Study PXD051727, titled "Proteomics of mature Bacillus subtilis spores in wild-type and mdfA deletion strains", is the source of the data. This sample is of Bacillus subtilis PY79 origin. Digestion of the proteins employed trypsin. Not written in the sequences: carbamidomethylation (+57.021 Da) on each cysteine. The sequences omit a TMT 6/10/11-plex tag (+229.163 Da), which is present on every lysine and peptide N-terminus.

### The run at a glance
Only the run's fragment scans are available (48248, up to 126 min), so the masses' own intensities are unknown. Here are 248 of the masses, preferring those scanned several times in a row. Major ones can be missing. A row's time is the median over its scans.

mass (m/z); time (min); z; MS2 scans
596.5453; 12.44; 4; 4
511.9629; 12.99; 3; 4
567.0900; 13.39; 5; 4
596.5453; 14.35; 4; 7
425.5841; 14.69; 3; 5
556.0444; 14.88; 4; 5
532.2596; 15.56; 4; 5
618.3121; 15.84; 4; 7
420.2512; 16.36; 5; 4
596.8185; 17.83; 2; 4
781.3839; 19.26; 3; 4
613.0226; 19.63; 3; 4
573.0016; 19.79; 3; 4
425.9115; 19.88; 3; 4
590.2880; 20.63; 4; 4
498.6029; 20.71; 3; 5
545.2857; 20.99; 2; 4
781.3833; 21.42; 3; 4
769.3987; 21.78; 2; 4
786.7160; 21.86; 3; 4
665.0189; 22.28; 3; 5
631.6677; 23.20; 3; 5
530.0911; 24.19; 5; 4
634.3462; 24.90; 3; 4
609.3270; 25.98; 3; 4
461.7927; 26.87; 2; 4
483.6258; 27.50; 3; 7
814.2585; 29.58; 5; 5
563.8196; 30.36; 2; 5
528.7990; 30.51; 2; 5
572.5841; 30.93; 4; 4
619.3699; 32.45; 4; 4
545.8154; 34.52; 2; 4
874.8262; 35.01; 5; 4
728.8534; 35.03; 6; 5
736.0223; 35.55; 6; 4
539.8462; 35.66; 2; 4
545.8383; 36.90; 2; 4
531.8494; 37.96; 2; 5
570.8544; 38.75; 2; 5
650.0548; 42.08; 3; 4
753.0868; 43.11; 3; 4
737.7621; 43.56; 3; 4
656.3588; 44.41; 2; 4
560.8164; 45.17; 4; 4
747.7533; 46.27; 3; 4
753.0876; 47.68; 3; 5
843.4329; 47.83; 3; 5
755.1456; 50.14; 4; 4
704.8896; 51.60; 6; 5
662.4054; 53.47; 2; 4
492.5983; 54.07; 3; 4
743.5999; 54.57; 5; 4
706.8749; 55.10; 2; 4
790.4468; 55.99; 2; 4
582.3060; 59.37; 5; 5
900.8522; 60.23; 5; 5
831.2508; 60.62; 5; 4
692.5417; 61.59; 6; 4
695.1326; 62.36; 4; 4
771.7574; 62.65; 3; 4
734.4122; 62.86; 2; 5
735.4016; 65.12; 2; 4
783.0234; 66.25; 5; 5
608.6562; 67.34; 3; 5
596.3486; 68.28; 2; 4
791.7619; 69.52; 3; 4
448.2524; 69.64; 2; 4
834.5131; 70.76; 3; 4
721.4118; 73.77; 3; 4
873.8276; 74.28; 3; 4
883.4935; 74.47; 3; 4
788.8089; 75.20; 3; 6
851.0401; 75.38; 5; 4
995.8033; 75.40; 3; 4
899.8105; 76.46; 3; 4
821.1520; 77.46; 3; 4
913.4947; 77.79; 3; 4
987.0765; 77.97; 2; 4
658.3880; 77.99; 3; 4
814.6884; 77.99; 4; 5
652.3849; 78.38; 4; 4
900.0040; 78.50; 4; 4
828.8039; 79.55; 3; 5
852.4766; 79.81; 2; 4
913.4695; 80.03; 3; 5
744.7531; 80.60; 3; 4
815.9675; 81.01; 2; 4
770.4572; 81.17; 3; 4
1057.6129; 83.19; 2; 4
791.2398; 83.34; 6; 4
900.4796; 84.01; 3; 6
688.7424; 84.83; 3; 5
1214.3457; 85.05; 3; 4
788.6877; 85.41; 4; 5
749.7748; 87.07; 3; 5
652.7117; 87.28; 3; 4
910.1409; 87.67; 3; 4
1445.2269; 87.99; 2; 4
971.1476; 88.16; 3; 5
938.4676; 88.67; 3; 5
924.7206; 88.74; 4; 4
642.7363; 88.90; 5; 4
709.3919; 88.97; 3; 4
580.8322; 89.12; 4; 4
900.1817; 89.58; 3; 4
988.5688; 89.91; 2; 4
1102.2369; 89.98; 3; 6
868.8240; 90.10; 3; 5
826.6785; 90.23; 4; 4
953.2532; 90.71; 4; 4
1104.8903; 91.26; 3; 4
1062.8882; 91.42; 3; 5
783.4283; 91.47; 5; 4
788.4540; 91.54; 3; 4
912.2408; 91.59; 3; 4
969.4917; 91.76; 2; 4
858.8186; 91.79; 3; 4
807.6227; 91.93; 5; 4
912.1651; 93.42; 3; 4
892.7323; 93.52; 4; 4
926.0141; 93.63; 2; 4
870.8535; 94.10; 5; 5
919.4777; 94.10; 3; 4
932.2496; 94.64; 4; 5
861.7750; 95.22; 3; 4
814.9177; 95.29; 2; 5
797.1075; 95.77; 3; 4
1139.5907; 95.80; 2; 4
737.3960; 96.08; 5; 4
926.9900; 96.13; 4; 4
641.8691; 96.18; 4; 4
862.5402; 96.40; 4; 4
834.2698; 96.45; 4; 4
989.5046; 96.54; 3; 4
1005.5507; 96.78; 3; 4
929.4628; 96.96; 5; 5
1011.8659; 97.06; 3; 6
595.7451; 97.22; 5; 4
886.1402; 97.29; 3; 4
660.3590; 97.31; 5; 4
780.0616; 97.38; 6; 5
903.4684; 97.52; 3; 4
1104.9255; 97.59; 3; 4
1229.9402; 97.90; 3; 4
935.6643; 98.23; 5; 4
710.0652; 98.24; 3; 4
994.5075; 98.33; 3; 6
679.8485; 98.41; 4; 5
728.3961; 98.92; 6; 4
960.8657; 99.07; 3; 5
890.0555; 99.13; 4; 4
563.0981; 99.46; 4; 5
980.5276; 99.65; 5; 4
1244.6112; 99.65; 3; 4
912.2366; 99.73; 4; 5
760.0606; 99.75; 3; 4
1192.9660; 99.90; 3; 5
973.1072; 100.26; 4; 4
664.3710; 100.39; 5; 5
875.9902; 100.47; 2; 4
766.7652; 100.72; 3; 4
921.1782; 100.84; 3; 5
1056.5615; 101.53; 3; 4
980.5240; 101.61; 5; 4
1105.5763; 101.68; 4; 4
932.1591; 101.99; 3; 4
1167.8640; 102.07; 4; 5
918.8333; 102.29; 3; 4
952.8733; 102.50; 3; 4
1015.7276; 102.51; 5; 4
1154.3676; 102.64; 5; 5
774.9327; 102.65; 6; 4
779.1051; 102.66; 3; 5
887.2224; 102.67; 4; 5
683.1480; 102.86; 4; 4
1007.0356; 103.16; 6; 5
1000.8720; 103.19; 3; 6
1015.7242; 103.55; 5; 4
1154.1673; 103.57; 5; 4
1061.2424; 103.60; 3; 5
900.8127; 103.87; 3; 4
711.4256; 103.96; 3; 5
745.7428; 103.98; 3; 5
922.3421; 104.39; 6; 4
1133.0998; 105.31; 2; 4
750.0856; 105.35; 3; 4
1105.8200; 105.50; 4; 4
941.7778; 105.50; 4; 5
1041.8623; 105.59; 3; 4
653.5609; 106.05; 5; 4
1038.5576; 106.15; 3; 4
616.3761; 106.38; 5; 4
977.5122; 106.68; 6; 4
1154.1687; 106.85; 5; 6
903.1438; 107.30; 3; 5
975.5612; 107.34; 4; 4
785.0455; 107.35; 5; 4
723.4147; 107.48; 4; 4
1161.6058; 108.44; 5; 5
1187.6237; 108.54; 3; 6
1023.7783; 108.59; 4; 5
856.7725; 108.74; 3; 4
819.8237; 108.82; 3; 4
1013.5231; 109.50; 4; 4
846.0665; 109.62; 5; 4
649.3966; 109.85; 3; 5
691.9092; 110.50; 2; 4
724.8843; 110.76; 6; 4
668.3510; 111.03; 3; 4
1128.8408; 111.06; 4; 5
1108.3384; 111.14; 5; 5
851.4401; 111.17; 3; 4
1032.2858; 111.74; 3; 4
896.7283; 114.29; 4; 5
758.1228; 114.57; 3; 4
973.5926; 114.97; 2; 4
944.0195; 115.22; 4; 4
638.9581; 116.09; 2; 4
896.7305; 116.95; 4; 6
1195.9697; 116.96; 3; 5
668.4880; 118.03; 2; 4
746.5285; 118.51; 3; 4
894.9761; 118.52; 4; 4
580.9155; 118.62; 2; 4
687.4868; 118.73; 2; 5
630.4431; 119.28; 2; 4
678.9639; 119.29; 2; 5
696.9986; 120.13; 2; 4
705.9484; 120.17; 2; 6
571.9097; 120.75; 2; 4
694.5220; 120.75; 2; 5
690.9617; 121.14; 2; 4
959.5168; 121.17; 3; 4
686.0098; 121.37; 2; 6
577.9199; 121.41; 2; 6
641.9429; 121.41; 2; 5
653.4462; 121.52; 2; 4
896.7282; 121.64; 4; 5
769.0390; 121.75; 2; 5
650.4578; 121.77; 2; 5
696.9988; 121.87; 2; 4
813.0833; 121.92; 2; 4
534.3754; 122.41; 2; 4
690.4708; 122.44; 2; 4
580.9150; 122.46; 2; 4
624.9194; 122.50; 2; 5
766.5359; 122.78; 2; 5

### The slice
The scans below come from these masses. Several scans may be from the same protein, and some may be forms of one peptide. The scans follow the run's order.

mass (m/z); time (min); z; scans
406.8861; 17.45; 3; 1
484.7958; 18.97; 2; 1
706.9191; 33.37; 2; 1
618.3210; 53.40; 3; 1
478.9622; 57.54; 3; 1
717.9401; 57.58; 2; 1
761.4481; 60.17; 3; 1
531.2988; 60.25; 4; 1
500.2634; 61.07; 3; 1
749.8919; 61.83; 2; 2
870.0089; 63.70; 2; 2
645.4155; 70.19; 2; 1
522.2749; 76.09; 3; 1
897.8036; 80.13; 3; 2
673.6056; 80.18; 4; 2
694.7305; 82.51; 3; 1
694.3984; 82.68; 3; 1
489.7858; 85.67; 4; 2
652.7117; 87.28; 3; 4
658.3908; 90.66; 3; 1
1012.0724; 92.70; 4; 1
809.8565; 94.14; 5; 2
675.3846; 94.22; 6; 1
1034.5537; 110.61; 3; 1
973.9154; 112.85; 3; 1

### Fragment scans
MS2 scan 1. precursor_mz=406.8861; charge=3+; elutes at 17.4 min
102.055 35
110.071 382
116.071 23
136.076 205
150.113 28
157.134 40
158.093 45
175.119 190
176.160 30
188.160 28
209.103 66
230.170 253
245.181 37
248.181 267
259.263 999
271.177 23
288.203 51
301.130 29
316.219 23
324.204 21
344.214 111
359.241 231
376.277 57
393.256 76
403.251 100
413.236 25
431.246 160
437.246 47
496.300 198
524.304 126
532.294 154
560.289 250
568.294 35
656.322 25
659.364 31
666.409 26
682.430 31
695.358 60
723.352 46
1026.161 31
Ranked matches:
  NSEYHALR | 99%
Peak labels:
  110.07 immonium H
  230.17 intact tag
  560.29 b3
  359.24 y3
  136.08 immonium Y
  496.30 y4
  175.12 y1
  431.25 b2
  532.29 a3
  344.21 b1
  403.25 a2
  209.10 int(HA)
  695.36 a4
  288.20 y2
  723.35 b4
  158.09 y1-NH3
  102.06 immonium E
  659.36 y5
  301.13 int(YH)
  413.24 b2-H2O
  271.18 y2-NH3
  316.22 a1

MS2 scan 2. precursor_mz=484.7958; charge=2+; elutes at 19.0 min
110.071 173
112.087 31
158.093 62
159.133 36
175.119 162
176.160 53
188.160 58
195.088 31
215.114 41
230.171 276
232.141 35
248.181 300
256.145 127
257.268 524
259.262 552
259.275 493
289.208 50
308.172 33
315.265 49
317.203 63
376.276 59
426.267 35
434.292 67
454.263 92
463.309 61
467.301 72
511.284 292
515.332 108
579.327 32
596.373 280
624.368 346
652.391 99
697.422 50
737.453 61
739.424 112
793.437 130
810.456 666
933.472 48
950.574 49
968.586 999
Ranked matches:
  SHGLIGR | 99%
Peak labels:
  968.59 p
  624.37 b4
  511.28 b3
  596.37 a4
  230.17 intact tag
  110.07 immonium H
  175.12 y1
  515.33 y5
  652.39 y6
  454.26 b2
  317.20 b1
  158.09 y1-NH3
  737.45 b5
  289.21 a1
  215.11 y2-NH3
  232.14 y2
  426.27 a2
  308.17 int(HGL)
  112.09 immonium R-NH3

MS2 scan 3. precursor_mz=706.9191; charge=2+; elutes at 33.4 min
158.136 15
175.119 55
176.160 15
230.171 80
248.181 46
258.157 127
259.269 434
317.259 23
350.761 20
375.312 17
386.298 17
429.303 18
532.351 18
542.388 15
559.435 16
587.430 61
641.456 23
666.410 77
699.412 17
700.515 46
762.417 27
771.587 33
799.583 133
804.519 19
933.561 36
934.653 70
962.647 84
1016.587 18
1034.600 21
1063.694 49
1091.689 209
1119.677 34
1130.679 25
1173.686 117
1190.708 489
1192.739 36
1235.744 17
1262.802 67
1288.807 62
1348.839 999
Ranked matches:
  KLVYEM(+15.99)R | 99%
Peak labels:
  1091.69 b5
  799.58 b3
  258.16 y2-CH4SO
  962.65 b4
  230.17 intact tag
  934.65 a4
  587.43 b1
  175.12 y1
  1063.69 a5
  700.52 b2
  771.59 a3
  762.42 y6-CH4SO
  559.44 a1

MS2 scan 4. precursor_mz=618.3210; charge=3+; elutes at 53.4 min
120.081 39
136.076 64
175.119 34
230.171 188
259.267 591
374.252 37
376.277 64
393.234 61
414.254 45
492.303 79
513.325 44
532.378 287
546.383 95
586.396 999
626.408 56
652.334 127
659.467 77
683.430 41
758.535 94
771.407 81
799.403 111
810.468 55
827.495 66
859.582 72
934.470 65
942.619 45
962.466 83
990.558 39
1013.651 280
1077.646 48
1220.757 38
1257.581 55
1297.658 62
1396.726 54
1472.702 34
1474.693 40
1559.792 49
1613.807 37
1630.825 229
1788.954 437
Ranked matches:
  YVCFYPM(+15.99)DKR | 99%
Peak labels:
  532.38 y2
  230.17 intact tag
  652.33 b3
  799.40 b4
  962.47 b5
  771.41 a4
  492.30 b2
  827.50 y5-CH4SO
  934.47 a5
  136.08 immonium Y
  1297.66 y8-CH4SO
  393.23 b1
  1257.58 b8-CH4SO
  1396.73 y9-CH4SO
  120.08 immonium F
  990.56 y6-CH4SO
  175.12 y1

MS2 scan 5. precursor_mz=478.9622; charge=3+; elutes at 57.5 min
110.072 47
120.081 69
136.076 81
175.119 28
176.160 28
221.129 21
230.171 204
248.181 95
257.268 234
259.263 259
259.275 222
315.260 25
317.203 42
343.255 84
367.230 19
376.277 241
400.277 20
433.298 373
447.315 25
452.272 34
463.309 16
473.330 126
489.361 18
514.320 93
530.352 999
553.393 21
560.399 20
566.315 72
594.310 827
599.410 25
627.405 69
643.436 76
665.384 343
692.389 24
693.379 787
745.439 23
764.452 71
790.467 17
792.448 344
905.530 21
Ranked matches:
  SYNVVIPGK | 99%
Peak labels:
  530.35 y3
  594.31 b3
  693.38 b4
  433.30 y2
  792.45 b5
  665.38 a4
  376.28 y1
  230.17 intact tag
  136.08 immonium Y
  643.44 y4
  566.32 a3
  764.45 a5
  317.20 b1
  452.27 a2
  905.53 b6

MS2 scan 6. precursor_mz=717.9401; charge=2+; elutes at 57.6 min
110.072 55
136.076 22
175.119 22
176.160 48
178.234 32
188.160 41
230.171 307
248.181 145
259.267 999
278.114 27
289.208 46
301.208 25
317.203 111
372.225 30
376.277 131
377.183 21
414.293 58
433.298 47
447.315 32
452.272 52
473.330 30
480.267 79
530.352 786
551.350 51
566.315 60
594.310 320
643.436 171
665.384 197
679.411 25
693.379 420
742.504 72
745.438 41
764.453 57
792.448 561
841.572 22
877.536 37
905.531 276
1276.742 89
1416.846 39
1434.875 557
Same neutral mass as scan 5, at another charge and at about the same time. The peaks in common include scan 5's b3, b4, b5, b6, y1, y2, y3 and y4.
Ranked matches:
  SYNVVIPGK | 99%
Peak labels:
  530.35 y3
  792.45 b5
  1434.88 p
  693.38 b4
  594.31 b3
  230.17 intact tag
  905.53 b6
  665.38 a4
  643.44 y4
  376.28 y1
  317.20 b1
  480.27 b2
  742.50 y5
  566.32 a3
  764.45 a5
  452.27 a2
  433.30 y2
  289.21 a1
  877.54 a6
  278.11 int(YN)
  841.57 y6
  136.08 immonium Y
  377.18 int(YNV)

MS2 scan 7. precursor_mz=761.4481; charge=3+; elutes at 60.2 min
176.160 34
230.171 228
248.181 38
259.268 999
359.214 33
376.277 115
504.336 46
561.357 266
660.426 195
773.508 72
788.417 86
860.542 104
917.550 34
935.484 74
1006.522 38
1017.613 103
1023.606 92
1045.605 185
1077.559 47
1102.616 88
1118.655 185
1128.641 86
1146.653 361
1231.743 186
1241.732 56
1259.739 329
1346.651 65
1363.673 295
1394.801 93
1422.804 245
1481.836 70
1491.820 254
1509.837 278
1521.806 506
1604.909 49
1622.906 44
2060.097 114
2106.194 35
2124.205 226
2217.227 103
Ranked matches:
  EGKGSQTLYSIVGQK | 99%
Peak labels:
  1146.65 b7
  1259.74 b8
  1509.84 b10
  561.36 y3
  1491.82 b10-H2O
  1422.80 b9
  230.17 intact tag
  660.43 y4
  1231.74 a8
  1118.66 a7
  1045.61 b6
  376.28 y1
  860.54 y6
  1017.61 a6
  1394.80 a9
  1023.61 y7
  1128.64 b7-H2O
  773.51 y5
  1481.84 a10
  1241.73 b8-H2O
  1604.91 b11-H2O
  504.34 y2
  1622.91 b11
  917.55 b5
  359.21 b1

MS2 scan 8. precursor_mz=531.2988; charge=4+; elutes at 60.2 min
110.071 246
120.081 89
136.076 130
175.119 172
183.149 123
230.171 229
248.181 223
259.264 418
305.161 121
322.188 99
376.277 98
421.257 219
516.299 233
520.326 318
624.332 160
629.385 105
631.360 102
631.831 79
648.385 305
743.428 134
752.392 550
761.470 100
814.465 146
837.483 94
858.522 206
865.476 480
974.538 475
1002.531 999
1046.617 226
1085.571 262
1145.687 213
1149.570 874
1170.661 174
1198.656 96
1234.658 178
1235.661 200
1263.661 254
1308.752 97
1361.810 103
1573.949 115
Ranked matches:
  EQHQIHM(+15.99)IPLQVVFR with an M+2 precursor | 99%
Peak labels:
  1002.53 b6
  1149.57 b7
  752.39 b4
  865.48 b5
  974.54 a6
  520.33 y4
  648.39 y5
  1085.57 b7-CH4SO
  110.07 immonium H
  230.17 intact tag
  421.26 y3
  858.52 y7
  175.12 y1
  624.33 b3
  305.16 y2-NH3
  631.36 y5-NH3
  761.47 y6
  322.19 y2
  1198.66 b8-CH4SO
  837.48 a5
  120.08 immonium F
  631.83 b8++

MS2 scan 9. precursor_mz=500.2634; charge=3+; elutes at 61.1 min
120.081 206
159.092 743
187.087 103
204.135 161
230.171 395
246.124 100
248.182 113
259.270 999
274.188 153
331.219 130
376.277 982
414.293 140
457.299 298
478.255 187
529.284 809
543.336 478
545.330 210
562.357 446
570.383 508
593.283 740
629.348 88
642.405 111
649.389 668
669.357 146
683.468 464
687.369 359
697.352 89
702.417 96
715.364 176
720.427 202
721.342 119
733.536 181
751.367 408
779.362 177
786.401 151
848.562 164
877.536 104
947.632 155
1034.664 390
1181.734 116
Ranked matches:
  TM(+15.99)DWASWK | 99%
Peak labels:
  376.28 y1
  529.28 b3-CH4SO
  159.09 immonium W
  593.28 b3
  649.39 y3
  562.36 y2
  751.37 a4
  230.17 intact tag
  545.33 y2-NH3
  720.43 y4
  478.26 b2
  779.36 b4
  715.36 b4-CH4SO
  786.40 b5-CH4SO
  331.22 b1
  702.42 y4-H2O

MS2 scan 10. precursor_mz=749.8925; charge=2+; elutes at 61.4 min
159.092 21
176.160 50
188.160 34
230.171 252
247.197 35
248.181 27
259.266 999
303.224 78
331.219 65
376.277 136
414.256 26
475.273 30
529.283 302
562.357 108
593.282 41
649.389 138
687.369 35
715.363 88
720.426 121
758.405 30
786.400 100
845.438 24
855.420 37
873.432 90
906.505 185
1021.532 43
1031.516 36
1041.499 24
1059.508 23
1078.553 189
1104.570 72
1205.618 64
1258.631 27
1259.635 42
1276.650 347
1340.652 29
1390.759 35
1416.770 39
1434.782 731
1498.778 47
Same neutral mass as scan 9, in a different charge state and at about the same time. Recurring here: that scan's b1, b3, y1, y2, y3 and y4.
Ranked matches:
  TM(+15.99)DWASWK | 99%
Peak labels:
  529.28 b3-CH4SO
  230.17 intact tag
  906.51 y5
  649.39 y3
  376.28 y1
  720.43 y4
  562.36 y2
  786.40 b5-CH4SO
  873.43 b6-CH4SO
  715.36 b4-CH4SO
  303.22 a1
  1104.57 y7-CH4SO
  331.22 b1
  1498.78 p
  1021.53 y6
  593.28 b3
  414.26 b2-CH4SO
  1059.51 b7-CH4SO
  159.09 immonium W

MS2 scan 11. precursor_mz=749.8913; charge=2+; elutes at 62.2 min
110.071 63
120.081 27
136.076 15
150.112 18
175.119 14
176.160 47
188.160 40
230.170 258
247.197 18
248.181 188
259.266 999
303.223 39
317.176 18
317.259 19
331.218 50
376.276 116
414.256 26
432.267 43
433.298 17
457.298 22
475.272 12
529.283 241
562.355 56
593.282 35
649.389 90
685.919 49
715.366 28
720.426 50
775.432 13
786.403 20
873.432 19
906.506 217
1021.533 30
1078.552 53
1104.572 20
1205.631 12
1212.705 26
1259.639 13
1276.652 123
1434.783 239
Same neutral mass as scan 9, at another charge. The peaks in common include scan 9's b1, b3, y1, y2, y3 and y4.
Ranked matches:
  TM(+15.99)DWASWK | 99%
Peak labels:
  230.17 intact tag
  529.28 b3-CH4SO
  906.51 y5
  376.28 y1
  649.39 y3
  562.36 y2
  331.22 b1
  720.43 y4
  303.22 a1
  593.28 b3
  1021.53 y6
  715.37 b4-CH4SO
  414.26 b2-CH4SO
  1104.57 y7-CH4SO
  786.40 b5-CH4SO
  873.43 b6-CH4SO

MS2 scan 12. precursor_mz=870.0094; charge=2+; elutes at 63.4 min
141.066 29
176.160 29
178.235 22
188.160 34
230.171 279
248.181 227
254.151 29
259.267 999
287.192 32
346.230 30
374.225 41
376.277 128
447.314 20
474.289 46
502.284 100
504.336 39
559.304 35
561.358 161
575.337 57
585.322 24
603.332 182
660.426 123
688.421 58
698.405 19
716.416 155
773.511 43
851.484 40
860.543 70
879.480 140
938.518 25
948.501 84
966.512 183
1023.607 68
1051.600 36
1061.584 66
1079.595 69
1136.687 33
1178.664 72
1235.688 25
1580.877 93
Against scan 7, this peptide measures about 543.32 Da lighter. Recurring here: scan 7's y1, y2, y3, y4, y5, y6 and y7. Shifted by that mass: scan 7's b5 to 374.23 (b2 here), b6 to 502.28 (b3 here), b7 to 603.33 (b4 here), b8 to 716.42 (b5 here), b9 to 879.48 (b6 here).
Ranked matches:
  GSQTLYSIVGQK | 99%
Peak labels:
  230.17 intact tag
  966.51 b7
  603.33 b4
  561.36 y3
  716.42 b5
  879.48 b6
  376.28 y1
  660.43 y4
  502.28 b3
  948.50 b7-H2O
  1178.66 b9
  860.54 y6
  1079.60 b8
  1023.61 y7
  1061.58 b8-H2O
  688.42 a5
  575.34 a4
  474.29 a3
  773.51 y5
  374.23 b2
  851.48 a6
  504.34 y2
  1051.60 a8
  1136.69 y8
  287.19 b1
  346.23 a2
  938.52 a7
  1235.69 b10
  585.32 b4-H2O
  698.41 b5-H2O

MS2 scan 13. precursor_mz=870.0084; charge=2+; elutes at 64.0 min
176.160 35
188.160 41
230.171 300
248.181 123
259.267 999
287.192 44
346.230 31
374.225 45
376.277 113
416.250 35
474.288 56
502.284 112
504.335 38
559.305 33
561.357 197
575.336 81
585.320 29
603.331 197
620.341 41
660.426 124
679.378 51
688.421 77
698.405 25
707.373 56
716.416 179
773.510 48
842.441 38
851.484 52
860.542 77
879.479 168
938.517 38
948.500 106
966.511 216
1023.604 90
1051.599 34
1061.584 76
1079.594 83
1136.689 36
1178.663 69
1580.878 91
The same precursor as scan 12. Recurring here: scan 12's y1, y2, y3, y4, y5, y6, y7 and y8.
Ranked matches:
  GSQTLYSIVGQK | 99%
Peak labels:
  230.17 intact tag
  966.51 b7
  603.33 b4
  561.36 y3
  716.42 b5
  879.48 b6
  660.43 y4
  376.28 y1
  502.28 b3
  948.50 b7-H2O
  1023.60 y7
  1079.59 b8
  575.34 a4
  860.54 y6
  688.42 a5
  1061.58 b8-H2O
  1178.66 b9
  474.29 a3
  851.48 a6
  773.51 y5
  374.23 b2
  287.19 b1
  504.34 y2
  938.52 a7
  1136.69 y8
  1051.60 a8
  346.23 a2
  585.32 b4-H2O
  698.41 b5-H2O

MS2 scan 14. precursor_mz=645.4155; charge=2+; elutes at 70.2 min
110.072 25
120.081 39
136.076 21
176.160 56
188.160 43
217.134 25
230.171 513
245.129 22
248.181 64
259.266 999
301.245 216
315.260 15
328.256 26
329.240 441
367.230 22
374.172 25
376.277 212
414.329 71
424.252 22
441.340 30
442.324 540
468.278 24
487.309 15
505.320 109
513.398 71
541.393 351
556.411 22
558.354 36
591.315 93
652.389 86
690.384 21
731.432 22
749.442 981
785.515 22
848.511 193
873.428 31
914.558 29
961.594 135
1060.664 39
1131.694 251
Ranked matches:
  VIVPFEK | 99%
Peak labels:
  749.44 y4
  442.32 b2
  230.17 intact tag
  329.24 b1
  541.39 b3
  301.25 a1
  376.28 y1
  848.51 y5
  961.59 y6
  505.32 y2
  652.39 y3
  414.33 a2
  513.40 a3
  120.08 immonium F
  914.56 b6
  217.13 int(PF-CO)
  374.17 int(PFE)
  785.52 b5
  731.43 y4-H2O
  245.13 int(PF)
  487.31 y2-H2O

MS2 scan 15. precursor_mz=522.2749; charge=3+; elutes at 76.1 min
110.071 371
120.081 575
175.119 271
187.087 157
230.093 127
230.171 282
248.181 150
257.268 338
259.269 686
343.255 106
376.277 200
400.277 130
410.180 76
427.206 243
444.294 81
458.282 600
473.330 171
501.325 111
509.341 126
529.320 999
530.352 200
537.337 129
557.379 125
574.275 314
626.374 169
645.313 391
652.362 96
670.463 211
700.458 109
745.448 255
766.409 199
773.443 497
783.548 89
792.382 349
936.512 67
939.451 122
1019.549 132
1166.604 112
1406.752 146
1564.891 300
Ranked matches:
  LDAPFFAFHDR | 99%
Peak labels:
  529.32 b3
  458.28 b2
  120.08 immonium F
  773.44 b5
  645.31 y5
  110.07 immonium H
  792.38 y6
  574.28 y4
  230.17 intact tag
  175.12 y1
  745.45 a5
  427.21 y3
  626.37 b4
  939.45 y7
  501.33 a3
  343.26 b1
  410.18 y3-NH3

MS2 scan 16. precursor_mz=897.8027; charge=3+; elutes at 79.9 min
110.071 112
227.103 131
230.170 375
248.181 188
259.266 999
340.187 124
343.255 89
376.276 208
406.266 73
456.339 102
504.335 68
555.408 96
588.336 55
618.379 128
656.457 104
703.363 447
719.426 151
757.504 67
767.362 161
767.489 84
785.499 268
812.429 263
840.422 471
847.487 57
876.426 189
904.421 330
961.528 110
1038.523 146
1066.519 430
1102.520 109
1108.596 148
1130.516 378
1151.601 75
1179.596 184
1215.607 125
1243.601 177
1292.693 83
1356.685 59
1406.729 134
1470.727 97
Ranked matches:
  M(+15.99)FQDHPELLNIFNQTNQK | 99%
Peak labels:
  840.42 b5-CH4SO
  703.36 b4-CH4SO
  1066.52 b7-CH4SO
  1130.52 b7
  230.17 intact tag
  904.42 b5
  376.28 y1
  876.43 a5
  1179.60 b8-CH4SO
  1243.60 b8
  767.36 b4
  719.43 y4
  1108.60 y7
  1406.73 b10-CH4SO
  618.38 y3
  1215.61 a8
  340.19 int(PEL)
  110.07 immonium H
  961.53 y6
  1102.52 a7
  1470.73 b10
  1292.69 b9-CH4SO
  504.34 y2
  1356.69 b9
  847.49 y5
  588.34 b3-CH4SO

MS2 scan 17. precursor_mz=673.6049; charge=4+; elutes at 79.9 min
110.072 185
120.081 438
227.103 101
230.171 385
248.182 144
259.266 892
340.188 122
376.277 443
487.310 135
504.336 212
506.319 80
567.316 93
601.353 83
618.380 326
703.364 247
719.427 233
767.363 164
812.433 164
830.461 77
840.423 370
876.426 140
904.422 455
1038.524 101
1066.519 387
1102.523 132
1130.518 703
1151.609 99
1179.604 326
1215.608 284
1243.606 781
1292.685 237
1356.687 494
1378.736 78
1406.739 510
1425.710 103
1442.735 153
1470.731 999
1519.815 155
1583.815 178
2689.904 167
Same neutral mass as scan 16, at another charge and at about the same time. Recurring here: scan 16's b7, b8, b9, b10, y1, y2, y3 and y4.
Ranked matches:
  M(+15.99)FQDHPELLNIFNQTNQK | 99%
Peak labels:
  1470.73 b10
  1243.61 b8
  1130.52 b7
  1406.74 b10-CH4SO
  1356.69 b9
  904.42 b5
  376.28 y1
  120.08 immonium F
  1066.52 b7-CH4SO
  230.17 intact tag
  840.42 b5-CH4SO
  618.38 y3
  1179.60 b8-CH4SO
  1215.61 a8
  703.36 b4-CH4SO
  1292.69 b9-CH4SO
  719.43 y4
  504.34 y2
  110.07 immonium H
  1583.82 b11
  767.36 b4
  1519.82 b11-CH4SO
  1442.74 a10
  876.43 a5
  487.31 y2-NH3
  1102.52 a7
  340.19 int(PEL)
  227.10 int(PE)
  567.32 int(PELLN)
  601.35 y3-NH3
  830.46 y5-NH3

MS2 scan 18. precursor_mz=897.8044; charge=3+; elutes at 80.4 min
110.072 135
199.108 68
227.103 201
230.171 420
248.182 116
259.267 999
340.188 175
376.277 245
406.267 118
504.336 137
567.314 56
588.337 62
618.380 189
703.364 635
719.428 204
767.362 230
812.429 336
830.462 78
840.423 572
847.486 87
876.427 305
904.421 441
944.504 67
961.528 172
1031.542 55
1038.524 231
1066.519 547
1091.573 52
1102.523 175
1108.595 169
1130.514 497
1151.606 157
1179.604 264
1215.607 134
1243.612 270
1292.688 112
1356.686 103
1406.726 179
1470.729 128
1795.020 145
Same neutral mass as scan 17, in a different charge state and at about the same time. Recurring here: scan 17's b7, b8, b9, b10, y1, y2, y3 and y4.
Ranked matches:
  M(+15.99)FQDHPELLNIFNQTNQK | 99%
Peak labels:
  703.36 b4-CH4SO
  840.42 b5-CH4SO
  1066.52 b7-CH4SO
  1130.51 b7
  904.42 b5
  230.17 intact tag
  876.43 a5
  1243.61 b8
  1179.60 b8-CH4SO
  376.28 y1
  767.36 b4
  719.43 y4
  618.38 y3
  1406.73 b10-CH4SO
  1102.52 a7
  340.19 int(PEL)
  961.53 y6
  1108.60 y7
  504.34 y2
  110.07 immonium H
  1215.61 a8
  1470.73 b10
  1292.69 b9-CH4SO
  1356.69 b9
  847.49 y5
  830.46 y5-NH3
  944.50 y6-NH3
  588.34 b3-CH4SO
  567.31 int(PELLN)
  1091.57 y7-NH3

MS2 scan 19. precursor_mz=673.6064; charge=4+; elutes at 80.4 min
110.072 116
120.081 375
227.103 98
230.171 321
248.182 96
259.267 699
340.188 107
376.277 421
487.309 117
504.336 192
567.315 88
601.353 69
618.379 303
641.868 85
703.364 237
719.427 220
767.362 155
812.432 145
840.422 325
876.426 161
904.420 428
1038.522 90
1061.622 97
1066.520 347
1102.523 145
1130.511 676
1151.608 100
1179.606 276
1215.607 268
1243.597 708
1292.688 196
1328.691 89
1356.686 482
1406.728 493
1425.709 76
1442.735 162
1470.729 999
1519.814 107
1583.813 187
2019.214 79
Same neutral mass as scan 18, at another charge and at about the same time. The peaks in common include that scan's b7, b8, b9, b10, y1, y2, y3 and y4.
Ranked matches:
  M(+15.99)FQDHPELLNIFNQTNQK | 99%
Peak labels:
  1470.73 b10
  1243.60 b8
  1130.51 b7
  1406.73 b10-CH4SO
  1356.69 b9
  904.42 b5
  376.28 y1
  120.08 immonium F
  1066.52 b7-CH4SO
  840.42 b5-CH4SO
  230.17 intact tag
  618.38 y3
  1179.61 b8-CH4SO
  1215.61 a8
  703.36 b4-CH4SO
  719.43 y4
  1292.69 b9-CH4SO
  504.34 y2
  1583.81 b11
  1442.74 a10
  876.43 a5
  767.36 b4
  1102.52 a7
  487.31 y2-NH3
  110.07 immonium H
  340.19 int(PEL)
  1519.81 b11-CH4SO
  227.10 int(PE)
  1328.69 a9
  567.32 int(PELLN)
  601.35 y3-NH3

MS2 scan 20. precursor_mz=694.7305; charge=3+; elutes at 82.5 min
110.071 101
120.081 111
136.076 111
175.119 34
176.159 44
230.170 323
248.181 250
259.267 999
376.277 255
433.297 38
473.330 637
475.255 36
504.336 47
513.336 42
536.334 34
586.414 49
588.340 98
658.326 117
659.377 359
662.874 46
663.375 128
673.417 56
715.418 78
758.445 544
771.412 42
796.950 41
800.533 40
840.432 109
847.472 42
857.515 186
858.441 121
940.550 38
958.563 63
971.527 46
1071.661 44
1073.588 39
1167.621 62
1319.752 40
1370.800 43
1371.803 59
Ranked matches:
  MNIAVVTDSTAYIPK with an M+1 precursor | 99%
Peak labels:
  473.33 y2
  758.45 b5
  659.38 b4
  230.17 intact tag
  376.28 y1
  857.52 b6
  136.08 immonium Y
  588.34 b3
  958.56 b7
  586.41 y3
  1073.59 b8
  940.55 b7-H2O
  475.26 b2

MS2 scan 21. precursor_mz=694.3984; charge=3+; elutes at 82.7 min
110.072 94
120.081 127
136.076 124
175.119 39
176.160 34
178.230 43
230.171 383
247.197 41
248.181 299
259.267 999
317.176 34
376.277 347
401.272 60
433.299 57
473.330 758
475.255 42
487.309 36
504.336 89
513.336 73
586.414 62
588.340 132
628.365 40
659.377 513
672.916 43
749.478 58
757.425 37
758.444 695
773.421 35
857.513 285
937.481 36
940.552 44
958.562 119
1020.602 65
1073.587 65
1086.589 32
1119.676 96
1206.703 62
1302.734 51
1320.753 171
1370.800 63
Ranked matches:
  MNIAVVTDSTAYIPK | 99%
Peak labels:
  473.33 y2
  758.44 b5
  659.38 b4
  230.17 intact tag
  376.28 y1
  857.51 b6
  588.34 b3
  136.08 immonium Y
  958.56 b7
  1073.59 b8
  586.41 y3
  749.48 y4
  940.55 b7-H2O
  475.26 b2

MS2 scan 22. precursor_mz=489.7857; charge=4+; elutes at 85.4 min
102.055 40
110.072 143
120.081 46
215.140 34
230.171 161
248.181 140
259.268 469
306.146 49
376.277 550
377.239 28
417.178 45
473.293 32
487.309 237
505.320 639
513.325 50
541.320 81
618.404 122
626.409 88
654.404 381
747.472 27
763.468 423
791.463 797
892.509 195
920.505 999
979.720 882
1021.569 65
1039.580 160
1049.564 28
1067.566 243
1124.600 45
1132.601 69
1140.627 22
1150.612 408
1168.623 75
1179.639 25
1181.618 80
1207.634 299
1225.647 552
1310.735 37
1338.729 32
Ranked matches:
  Q(-17.03)SIIHEFTGLLEK | 70%
Peak labels:
  920.51 b6
  791.46 b5
  505.32 y2
  1225.65 b9
  376.28 y1
  763.47 a5
  1150.61 b8-H2O
  654.40 b4
  1207.63 b9-H2O
  1067.57 b7
  487.31 y2-H2O
  892.51 a6
  230.17 intact tag
  1039.58 a7
  110.07 immonium H
  618.40 y3
  626.41 a4
  541.32 b3
  1168.62 b8
  513.33 a3
  306.15 int(FTG)
  120.08 immonium F
  102.06 immonium E
  1310.74 a10
  1338.73 b10
  1049.56 b7-H2O
  1140.63 a8

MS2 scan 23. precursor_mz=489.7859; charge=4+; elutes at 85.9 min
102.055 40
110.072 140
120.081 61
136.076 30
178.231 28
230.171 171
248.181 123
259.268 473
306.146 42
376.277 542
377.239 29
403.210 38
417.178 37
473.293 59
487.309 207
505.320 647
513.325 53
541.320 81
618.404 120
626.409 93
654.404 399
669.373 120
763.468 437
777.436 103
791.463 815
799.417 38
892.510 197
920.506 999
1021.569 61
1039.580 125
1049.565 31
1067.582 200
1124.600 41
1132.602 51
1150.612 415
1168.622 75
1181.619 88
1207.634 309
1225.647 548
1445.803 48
Ranked matches:
  Q(-17.03)SIIHEFTGLLEK | 70%
Peak labels:
  920.51 b6
  791.46 b5
  505.32 y2
  1225.65 b9
  376.28 y1
  763.47 a5
  1150.61 b8-H2O
  654.40 b4
  1207.63 b9-H2O
  487.31 y2-H2O
  1067.58 b7
  892.51 a6
  230.17 intact tag
  110.07 immonium H
  1039.58 a7
  618.40 y3
  626.41 a4
  541.32 b3
  1168.62 b8
  120.08 immonium F
  513.33 a3
  306.15 int(FTG)
  102.06 immonium E
  1049.57 b7-H2O

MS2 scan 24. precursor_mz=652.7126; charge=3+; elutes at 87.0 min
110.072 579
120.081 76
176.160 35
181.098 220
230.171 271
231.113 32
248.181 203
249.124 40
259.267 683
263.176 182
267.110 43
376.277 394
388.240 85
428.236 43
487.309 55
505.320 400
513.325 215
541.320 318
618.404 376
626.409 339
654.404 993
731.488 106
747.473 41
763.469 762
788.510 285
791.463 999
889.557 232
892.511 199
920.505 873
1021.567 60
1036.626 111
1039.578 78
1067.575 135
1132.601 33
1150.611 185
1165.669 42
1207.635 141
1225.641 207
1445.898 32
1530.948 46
Ranked matches:
  Q(-17.03)SIIHEFTGLLEK | 75%
Peak labels:
  791.46 b5
  654.40 b4
  920.51 b6
  763.47 a5
  110.07 immonium H
  505.32 y2
  376.28 y1
  618.40 y3
  626.41 a4
  541.32 b3
  788.51 y5
  230.17 intact tag
  889.56 y6
  513.33 a3
  1225.64 b9
  892.51 a6
  1150.61 b8-H2O
  1207.64 b9-H2O
  1067.58 b7
  1036.63 y7
  731.49 y4
  1039.58 a7
  120.08 immonium F
  487.31 y2-H2O
  428.24 b2
  267.11 int(HE)
  1165.67 y8
  249.12 int(FT)
  231.11 int(FT-H2O)

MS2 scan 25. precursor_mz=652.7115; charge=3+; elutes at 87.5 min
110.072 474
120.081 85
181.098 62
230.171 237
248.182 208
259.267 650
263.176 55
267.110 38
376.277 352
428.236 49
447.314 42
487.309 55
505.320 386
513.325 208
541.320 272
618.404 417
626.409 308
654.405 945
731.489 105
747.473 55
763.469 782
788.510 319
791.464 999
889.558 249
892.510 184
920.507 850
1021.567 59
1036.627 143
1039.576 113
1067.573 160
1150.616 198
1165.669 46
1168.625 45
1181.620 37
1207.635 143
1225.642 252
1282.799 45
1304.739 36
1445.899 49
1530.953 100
Ranked matches:
  Q(-17.03)SIIHEFTGLLEK | 75%
Peak labels:
  791.46 b5
  654.41 b4
  920.51 b6
  763.47 a5
  110.07 immonium H
  618.40 y3
  505.32 y2
  376.28 y1
  788.51 y5
  626.41 a4
  541.32 b3
  1225.64 b9
  889.56 y6
  230.17 intact tag
  513.33 a3
  1150.62 b8-H2O
  892.51 a6
  1067.57 b7
  1036.63 y7
  1207.64 b9-H2O
  1039.58 a7
  731.49 y4
  120.08 immonium F
  487.31 y2-H2O
  428.24 b2
  1165.67 y8
  1168.63 b8
  267.11 int(HE)

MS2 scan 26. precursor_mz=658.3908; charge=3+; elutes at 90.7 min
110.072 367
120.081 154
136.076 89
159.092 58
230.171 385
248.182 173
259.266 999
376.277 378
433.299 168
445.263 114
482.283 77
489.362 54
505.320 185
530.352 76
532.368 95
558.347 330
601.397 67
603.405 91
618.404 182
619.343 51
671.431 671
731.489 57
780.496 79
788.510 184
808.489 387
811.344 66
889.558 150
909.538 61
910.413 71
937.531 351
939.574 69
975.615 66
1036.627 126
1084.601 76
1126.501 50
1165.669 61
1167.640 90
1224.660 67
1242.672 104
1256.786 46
Ranked matches:
  QSIIHEFTGLLEK | 90%
Peak labels:
  671.43 b4
  808.49 b5
  230.17 intact tag
  376.28 y1
  110.07 immonium H
  937.53 b6
  558.35 b3
  505.32 y2
  788.51 y5
  618.40 y3
  120.08 immonium F
  889.56 y6
  1036.63 y7
  445.26 b2
  1242.67 b9
  1167.64 b8-H2O
  780.50 a5
  530.35 a3
  1084.60 b7
  1224.66 b9-H2O
  909.54 a6
  1165.67 y8
  731.49 y4

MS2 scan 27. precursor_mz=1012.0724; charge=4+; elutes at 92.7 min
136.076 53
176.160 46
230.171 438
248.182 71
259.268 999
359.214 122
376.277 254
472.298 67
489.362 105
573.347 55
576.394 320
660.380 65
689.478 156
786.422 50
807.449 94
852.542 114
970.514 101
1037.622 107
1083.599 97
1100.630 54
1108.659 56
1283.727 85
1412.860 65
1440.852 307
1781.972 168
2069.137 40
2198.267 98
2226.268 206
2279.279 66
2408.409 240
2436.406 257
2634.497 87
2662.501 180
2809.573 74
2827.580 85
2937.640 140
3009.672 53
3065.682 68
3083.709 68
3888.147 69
Ranked matches:
  EITSFYLKPEDSKPLPEFQAGQYISIK | 99%
Peak labels:
  230.17 intact tag
  576.39 y3
  1440.85 b8
  2436.41 b15
  376.28 y1
  2408.41 a15
  2226.27 b13
  2662.50 b17
  1781.97 b11
  689.48 y4
  2937.64 b19
  359.21 b1
  852.54 y5
  1037.62 y7
  489.36 y2
  970.51 b6
  2198.27 a13
  1083.60 b7
  807.45 b5
  2634.50 a17
  2809.57 b18
  3065.68 b21
  472.30 b2
  660.38 b4
  1412.86 a8
  1108.66 y8
  573.35 b3
  136.08 immonium Y
  786.42 int(PEDSK)

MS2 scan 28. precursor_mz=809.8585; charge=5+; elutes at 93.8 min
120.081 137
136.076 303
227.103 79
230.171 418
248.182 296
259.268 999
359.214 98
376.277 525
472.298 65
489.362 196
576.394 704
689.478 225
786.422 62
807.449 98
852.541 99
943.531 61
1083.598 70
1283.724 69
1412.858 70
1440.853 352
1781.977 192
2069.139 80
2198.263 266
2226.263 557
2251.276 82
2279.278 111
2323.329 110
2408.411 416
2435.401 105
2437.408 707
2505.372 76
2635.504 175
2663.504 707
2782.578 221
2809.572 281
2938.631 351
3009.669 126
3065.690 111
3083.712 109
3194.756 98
Same neutral mass as scan 27, at another charge. Recurring here: scan 27's b13, b18, b21, y1, y2, y3, y4 and y5.
Ranked matches:
  EITSFYLKPEDSKPLPEFQAGQYISIK | 99%
Peak labels:
  576.39 y3
  2226.26 b13
  376.28 y1
  230.17 intact tag
  1440.85 b8
  136.08 immonium Y
  2809.57 b18
  2198.26 a13
  689.48 y4
  489.36 y2
  1781.98 b11
  120.08 immonium F
  3065.69 b21
  2323.33 b14
  852.54 y5
  359.21 b1
  807.45 b5
  227.10 int(PE)
  1083.60 b7
  1412.86 a8
  472.30 b2
  786.42 int(PEDSK)

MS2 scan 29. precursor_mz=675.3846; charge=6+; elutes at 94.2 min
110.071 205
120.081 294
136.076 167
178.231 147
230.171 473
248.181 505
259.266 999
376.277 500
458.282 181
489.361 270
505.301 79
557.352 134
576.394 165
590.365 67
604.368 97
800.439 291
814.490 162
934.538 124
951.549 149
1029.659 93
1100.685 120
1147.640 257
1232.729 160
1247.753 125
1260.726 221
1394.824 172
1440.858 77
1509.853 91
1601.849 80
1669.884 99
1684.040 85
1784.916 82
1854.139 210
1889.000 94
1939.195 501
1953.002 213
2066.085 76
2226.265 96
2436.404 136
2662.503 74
Ranked matches:
  EITSFYLKPEDSKPLPEFQAGQYISIK with an M+2 precursor | 80%
Peak labels:
  376.28 y1
  230.17 intact tag
  120.08 immonium F
  489.36 y2
  136.08 immonium Y
  576.39 y3
  2436.40 b15
  2226.27 b13
  1440.86 b8
  2662.50 b17

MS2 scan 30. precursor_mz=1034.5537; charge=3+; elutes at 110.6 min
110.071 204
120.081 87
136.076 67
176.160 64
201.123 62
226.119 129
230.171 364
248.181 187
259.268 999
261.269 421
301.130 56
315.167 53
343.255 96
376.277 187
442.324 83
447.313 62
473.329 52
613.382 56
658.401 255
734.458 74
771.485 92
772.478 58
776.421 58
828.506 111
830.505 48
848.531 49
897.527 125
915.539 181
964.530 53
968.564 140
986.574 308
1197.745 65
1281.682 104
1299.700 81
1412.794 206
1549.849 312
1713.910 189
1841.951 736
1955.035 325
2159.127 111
Ranked matches:
  LVSELGSAPESIHYELFGPQLSLAQSV with an M+1 precursor | 98%
Peak labels:
  1841.95 b15
  230.17 intact tag
  1955.04 b16
  1549.85 b13
  986.57 b8
  658.40 b4
  1412.79 b12
  110.07 immonium H
  915.54 b7
  968.56 b8-H2O
  226.12 int(PQ)
  897.53 b7-H2O
  828.51 b6
  2159.13 b18
  1281.68 b11-H2O
  343.26 b1
  771.49 b5
  120.08 immonium F
  442.32 b2
  1299.70 b11
  136.08 immonium Y
  201.12 int(SI)
  301.13 int(HY)
  315.17 y3-H2O

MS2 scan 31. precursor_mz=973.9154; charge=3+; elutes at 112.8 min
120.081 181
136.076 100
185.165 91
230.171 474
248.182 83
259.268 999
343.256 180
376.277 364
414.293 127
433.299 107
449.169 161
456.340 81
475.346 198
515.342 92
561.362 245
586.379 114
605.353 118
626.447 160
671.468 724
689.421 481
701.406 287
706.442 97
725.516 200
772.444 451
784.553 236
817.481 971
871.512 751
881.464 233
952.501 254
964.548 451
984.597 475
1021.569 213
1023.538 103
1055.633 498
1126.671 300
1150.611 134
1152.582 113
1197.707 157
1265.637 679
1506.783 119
Ranked matches:
  TALAN(+0.98)AVIAAAANIDQLGNIIPVVK | 99%
Peak labels:
  871.51 b7
  671.47 y4
  1055.63 b9
  984.60 b8
  230.17 intact tag
  772.44 b6
  376.28 y1
  1126.67 b10
  701.41 b5
  784.55 y5
  475.35 y2
  1197.71 b11
  586.38 b4
  515.34 b3

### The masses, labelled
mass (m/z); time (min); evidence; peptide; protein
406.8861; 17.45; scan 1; NSEYHALR; hmp
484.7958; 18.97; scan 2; SHGLIGR; chdC
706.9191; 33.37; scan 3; KLVYEM(+15.99)R; chdC
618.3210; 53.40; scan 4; YVCFYPM(+15.99)DKR; chdC
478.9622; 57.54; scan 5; SYNVVIPGK; dnaN
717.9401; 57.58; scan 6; SYNVVIPGK; dnaN
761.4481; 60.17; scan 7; EGKGSQTLYSIVGQK; chdC
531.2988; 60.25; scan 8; EQHQIHM(+15.99)IPLQVVFR with an M+2 precursor; degV
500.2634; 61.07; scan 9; TM(+15.99)DWASWK; chdC
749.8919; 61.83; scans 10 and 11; TM(+15.99)DWASWK; chdC
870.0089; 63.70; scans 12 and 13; GSQTLYSIVGQK; chdC
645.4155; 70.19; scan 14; VIVPFEK; degV
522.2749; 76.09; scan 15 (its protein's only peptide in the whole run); LDAPFFAFHDR; xylA (rests on one peptide)
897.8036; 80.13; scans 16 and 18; M(+15.99)FQDHPELLNIFNQTNQK; hmp
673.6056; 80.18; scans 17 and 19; M(+15.99)FQDHPELLNIFNQTNQK; hmp
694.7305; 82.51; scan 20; MNIAVVTDSTAYIPK with an M+1 precursor; degV
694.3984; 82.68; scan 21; MNIAVVTDSTAYIPK; degV
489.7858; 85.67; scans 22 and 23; Q(-17.03)SIIHEFTGLLEK (uncertain); chdC, if the peptide is right
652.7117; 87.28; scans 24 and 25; Q(-17.03)SIIHEFTGLLEK (uncertain); chdC, if the peptide is right
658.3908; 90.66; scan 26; QSIIHEFTGLLEK; chdC
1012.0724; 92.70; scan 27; EITSFYLKPEDSKPLPEFQAGQYISIK; hmp
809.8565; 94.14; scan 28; EITSFYLKPEDSKPLPEFQAGQYISIK; hmp
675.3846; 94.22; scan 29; EITSFYLKPEDSKPLPEFQAGQYISIK with an M+2 precursor (uncertain); hmp, if the peptide is right
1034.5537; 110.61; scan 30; LVSELGSAPESIHYELFGPQLSLAQSV with an M+1 precursor; hmp
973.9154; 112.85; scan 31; TALAN(+0.98)AVIAAAANIDQLGNIIPVVK; hmp

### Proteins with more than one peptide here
- Scans 1, 16, 17, 18, 19, 27, 28, 30 and 31: 5 peptides of Flavohemoprotein (hmp, P49852). These scans cover residues 32-49, 55-79, 168-194, 298-305 and 373-399 of its 399 residues. Scan 29 may belong here too.
- Scans 2, 3, 4, 7, 9, 10, 11, 12, 13 and 26: 7 peptides of Coproheme decarboxylase (chdC, P39645). These scans cover residues 25-32, 40-52, 59-73, 146-155, 176-182 and 217-223 of its 254 residues. Scans 22, 23, 24 and 25 may belong here too.
- Scans 8, 14, 20 and 21: 3 peptides of Protein DegV (degV, P32436). These scans cover residues 1-15, 19-33 and 196-202 of its 281 residues.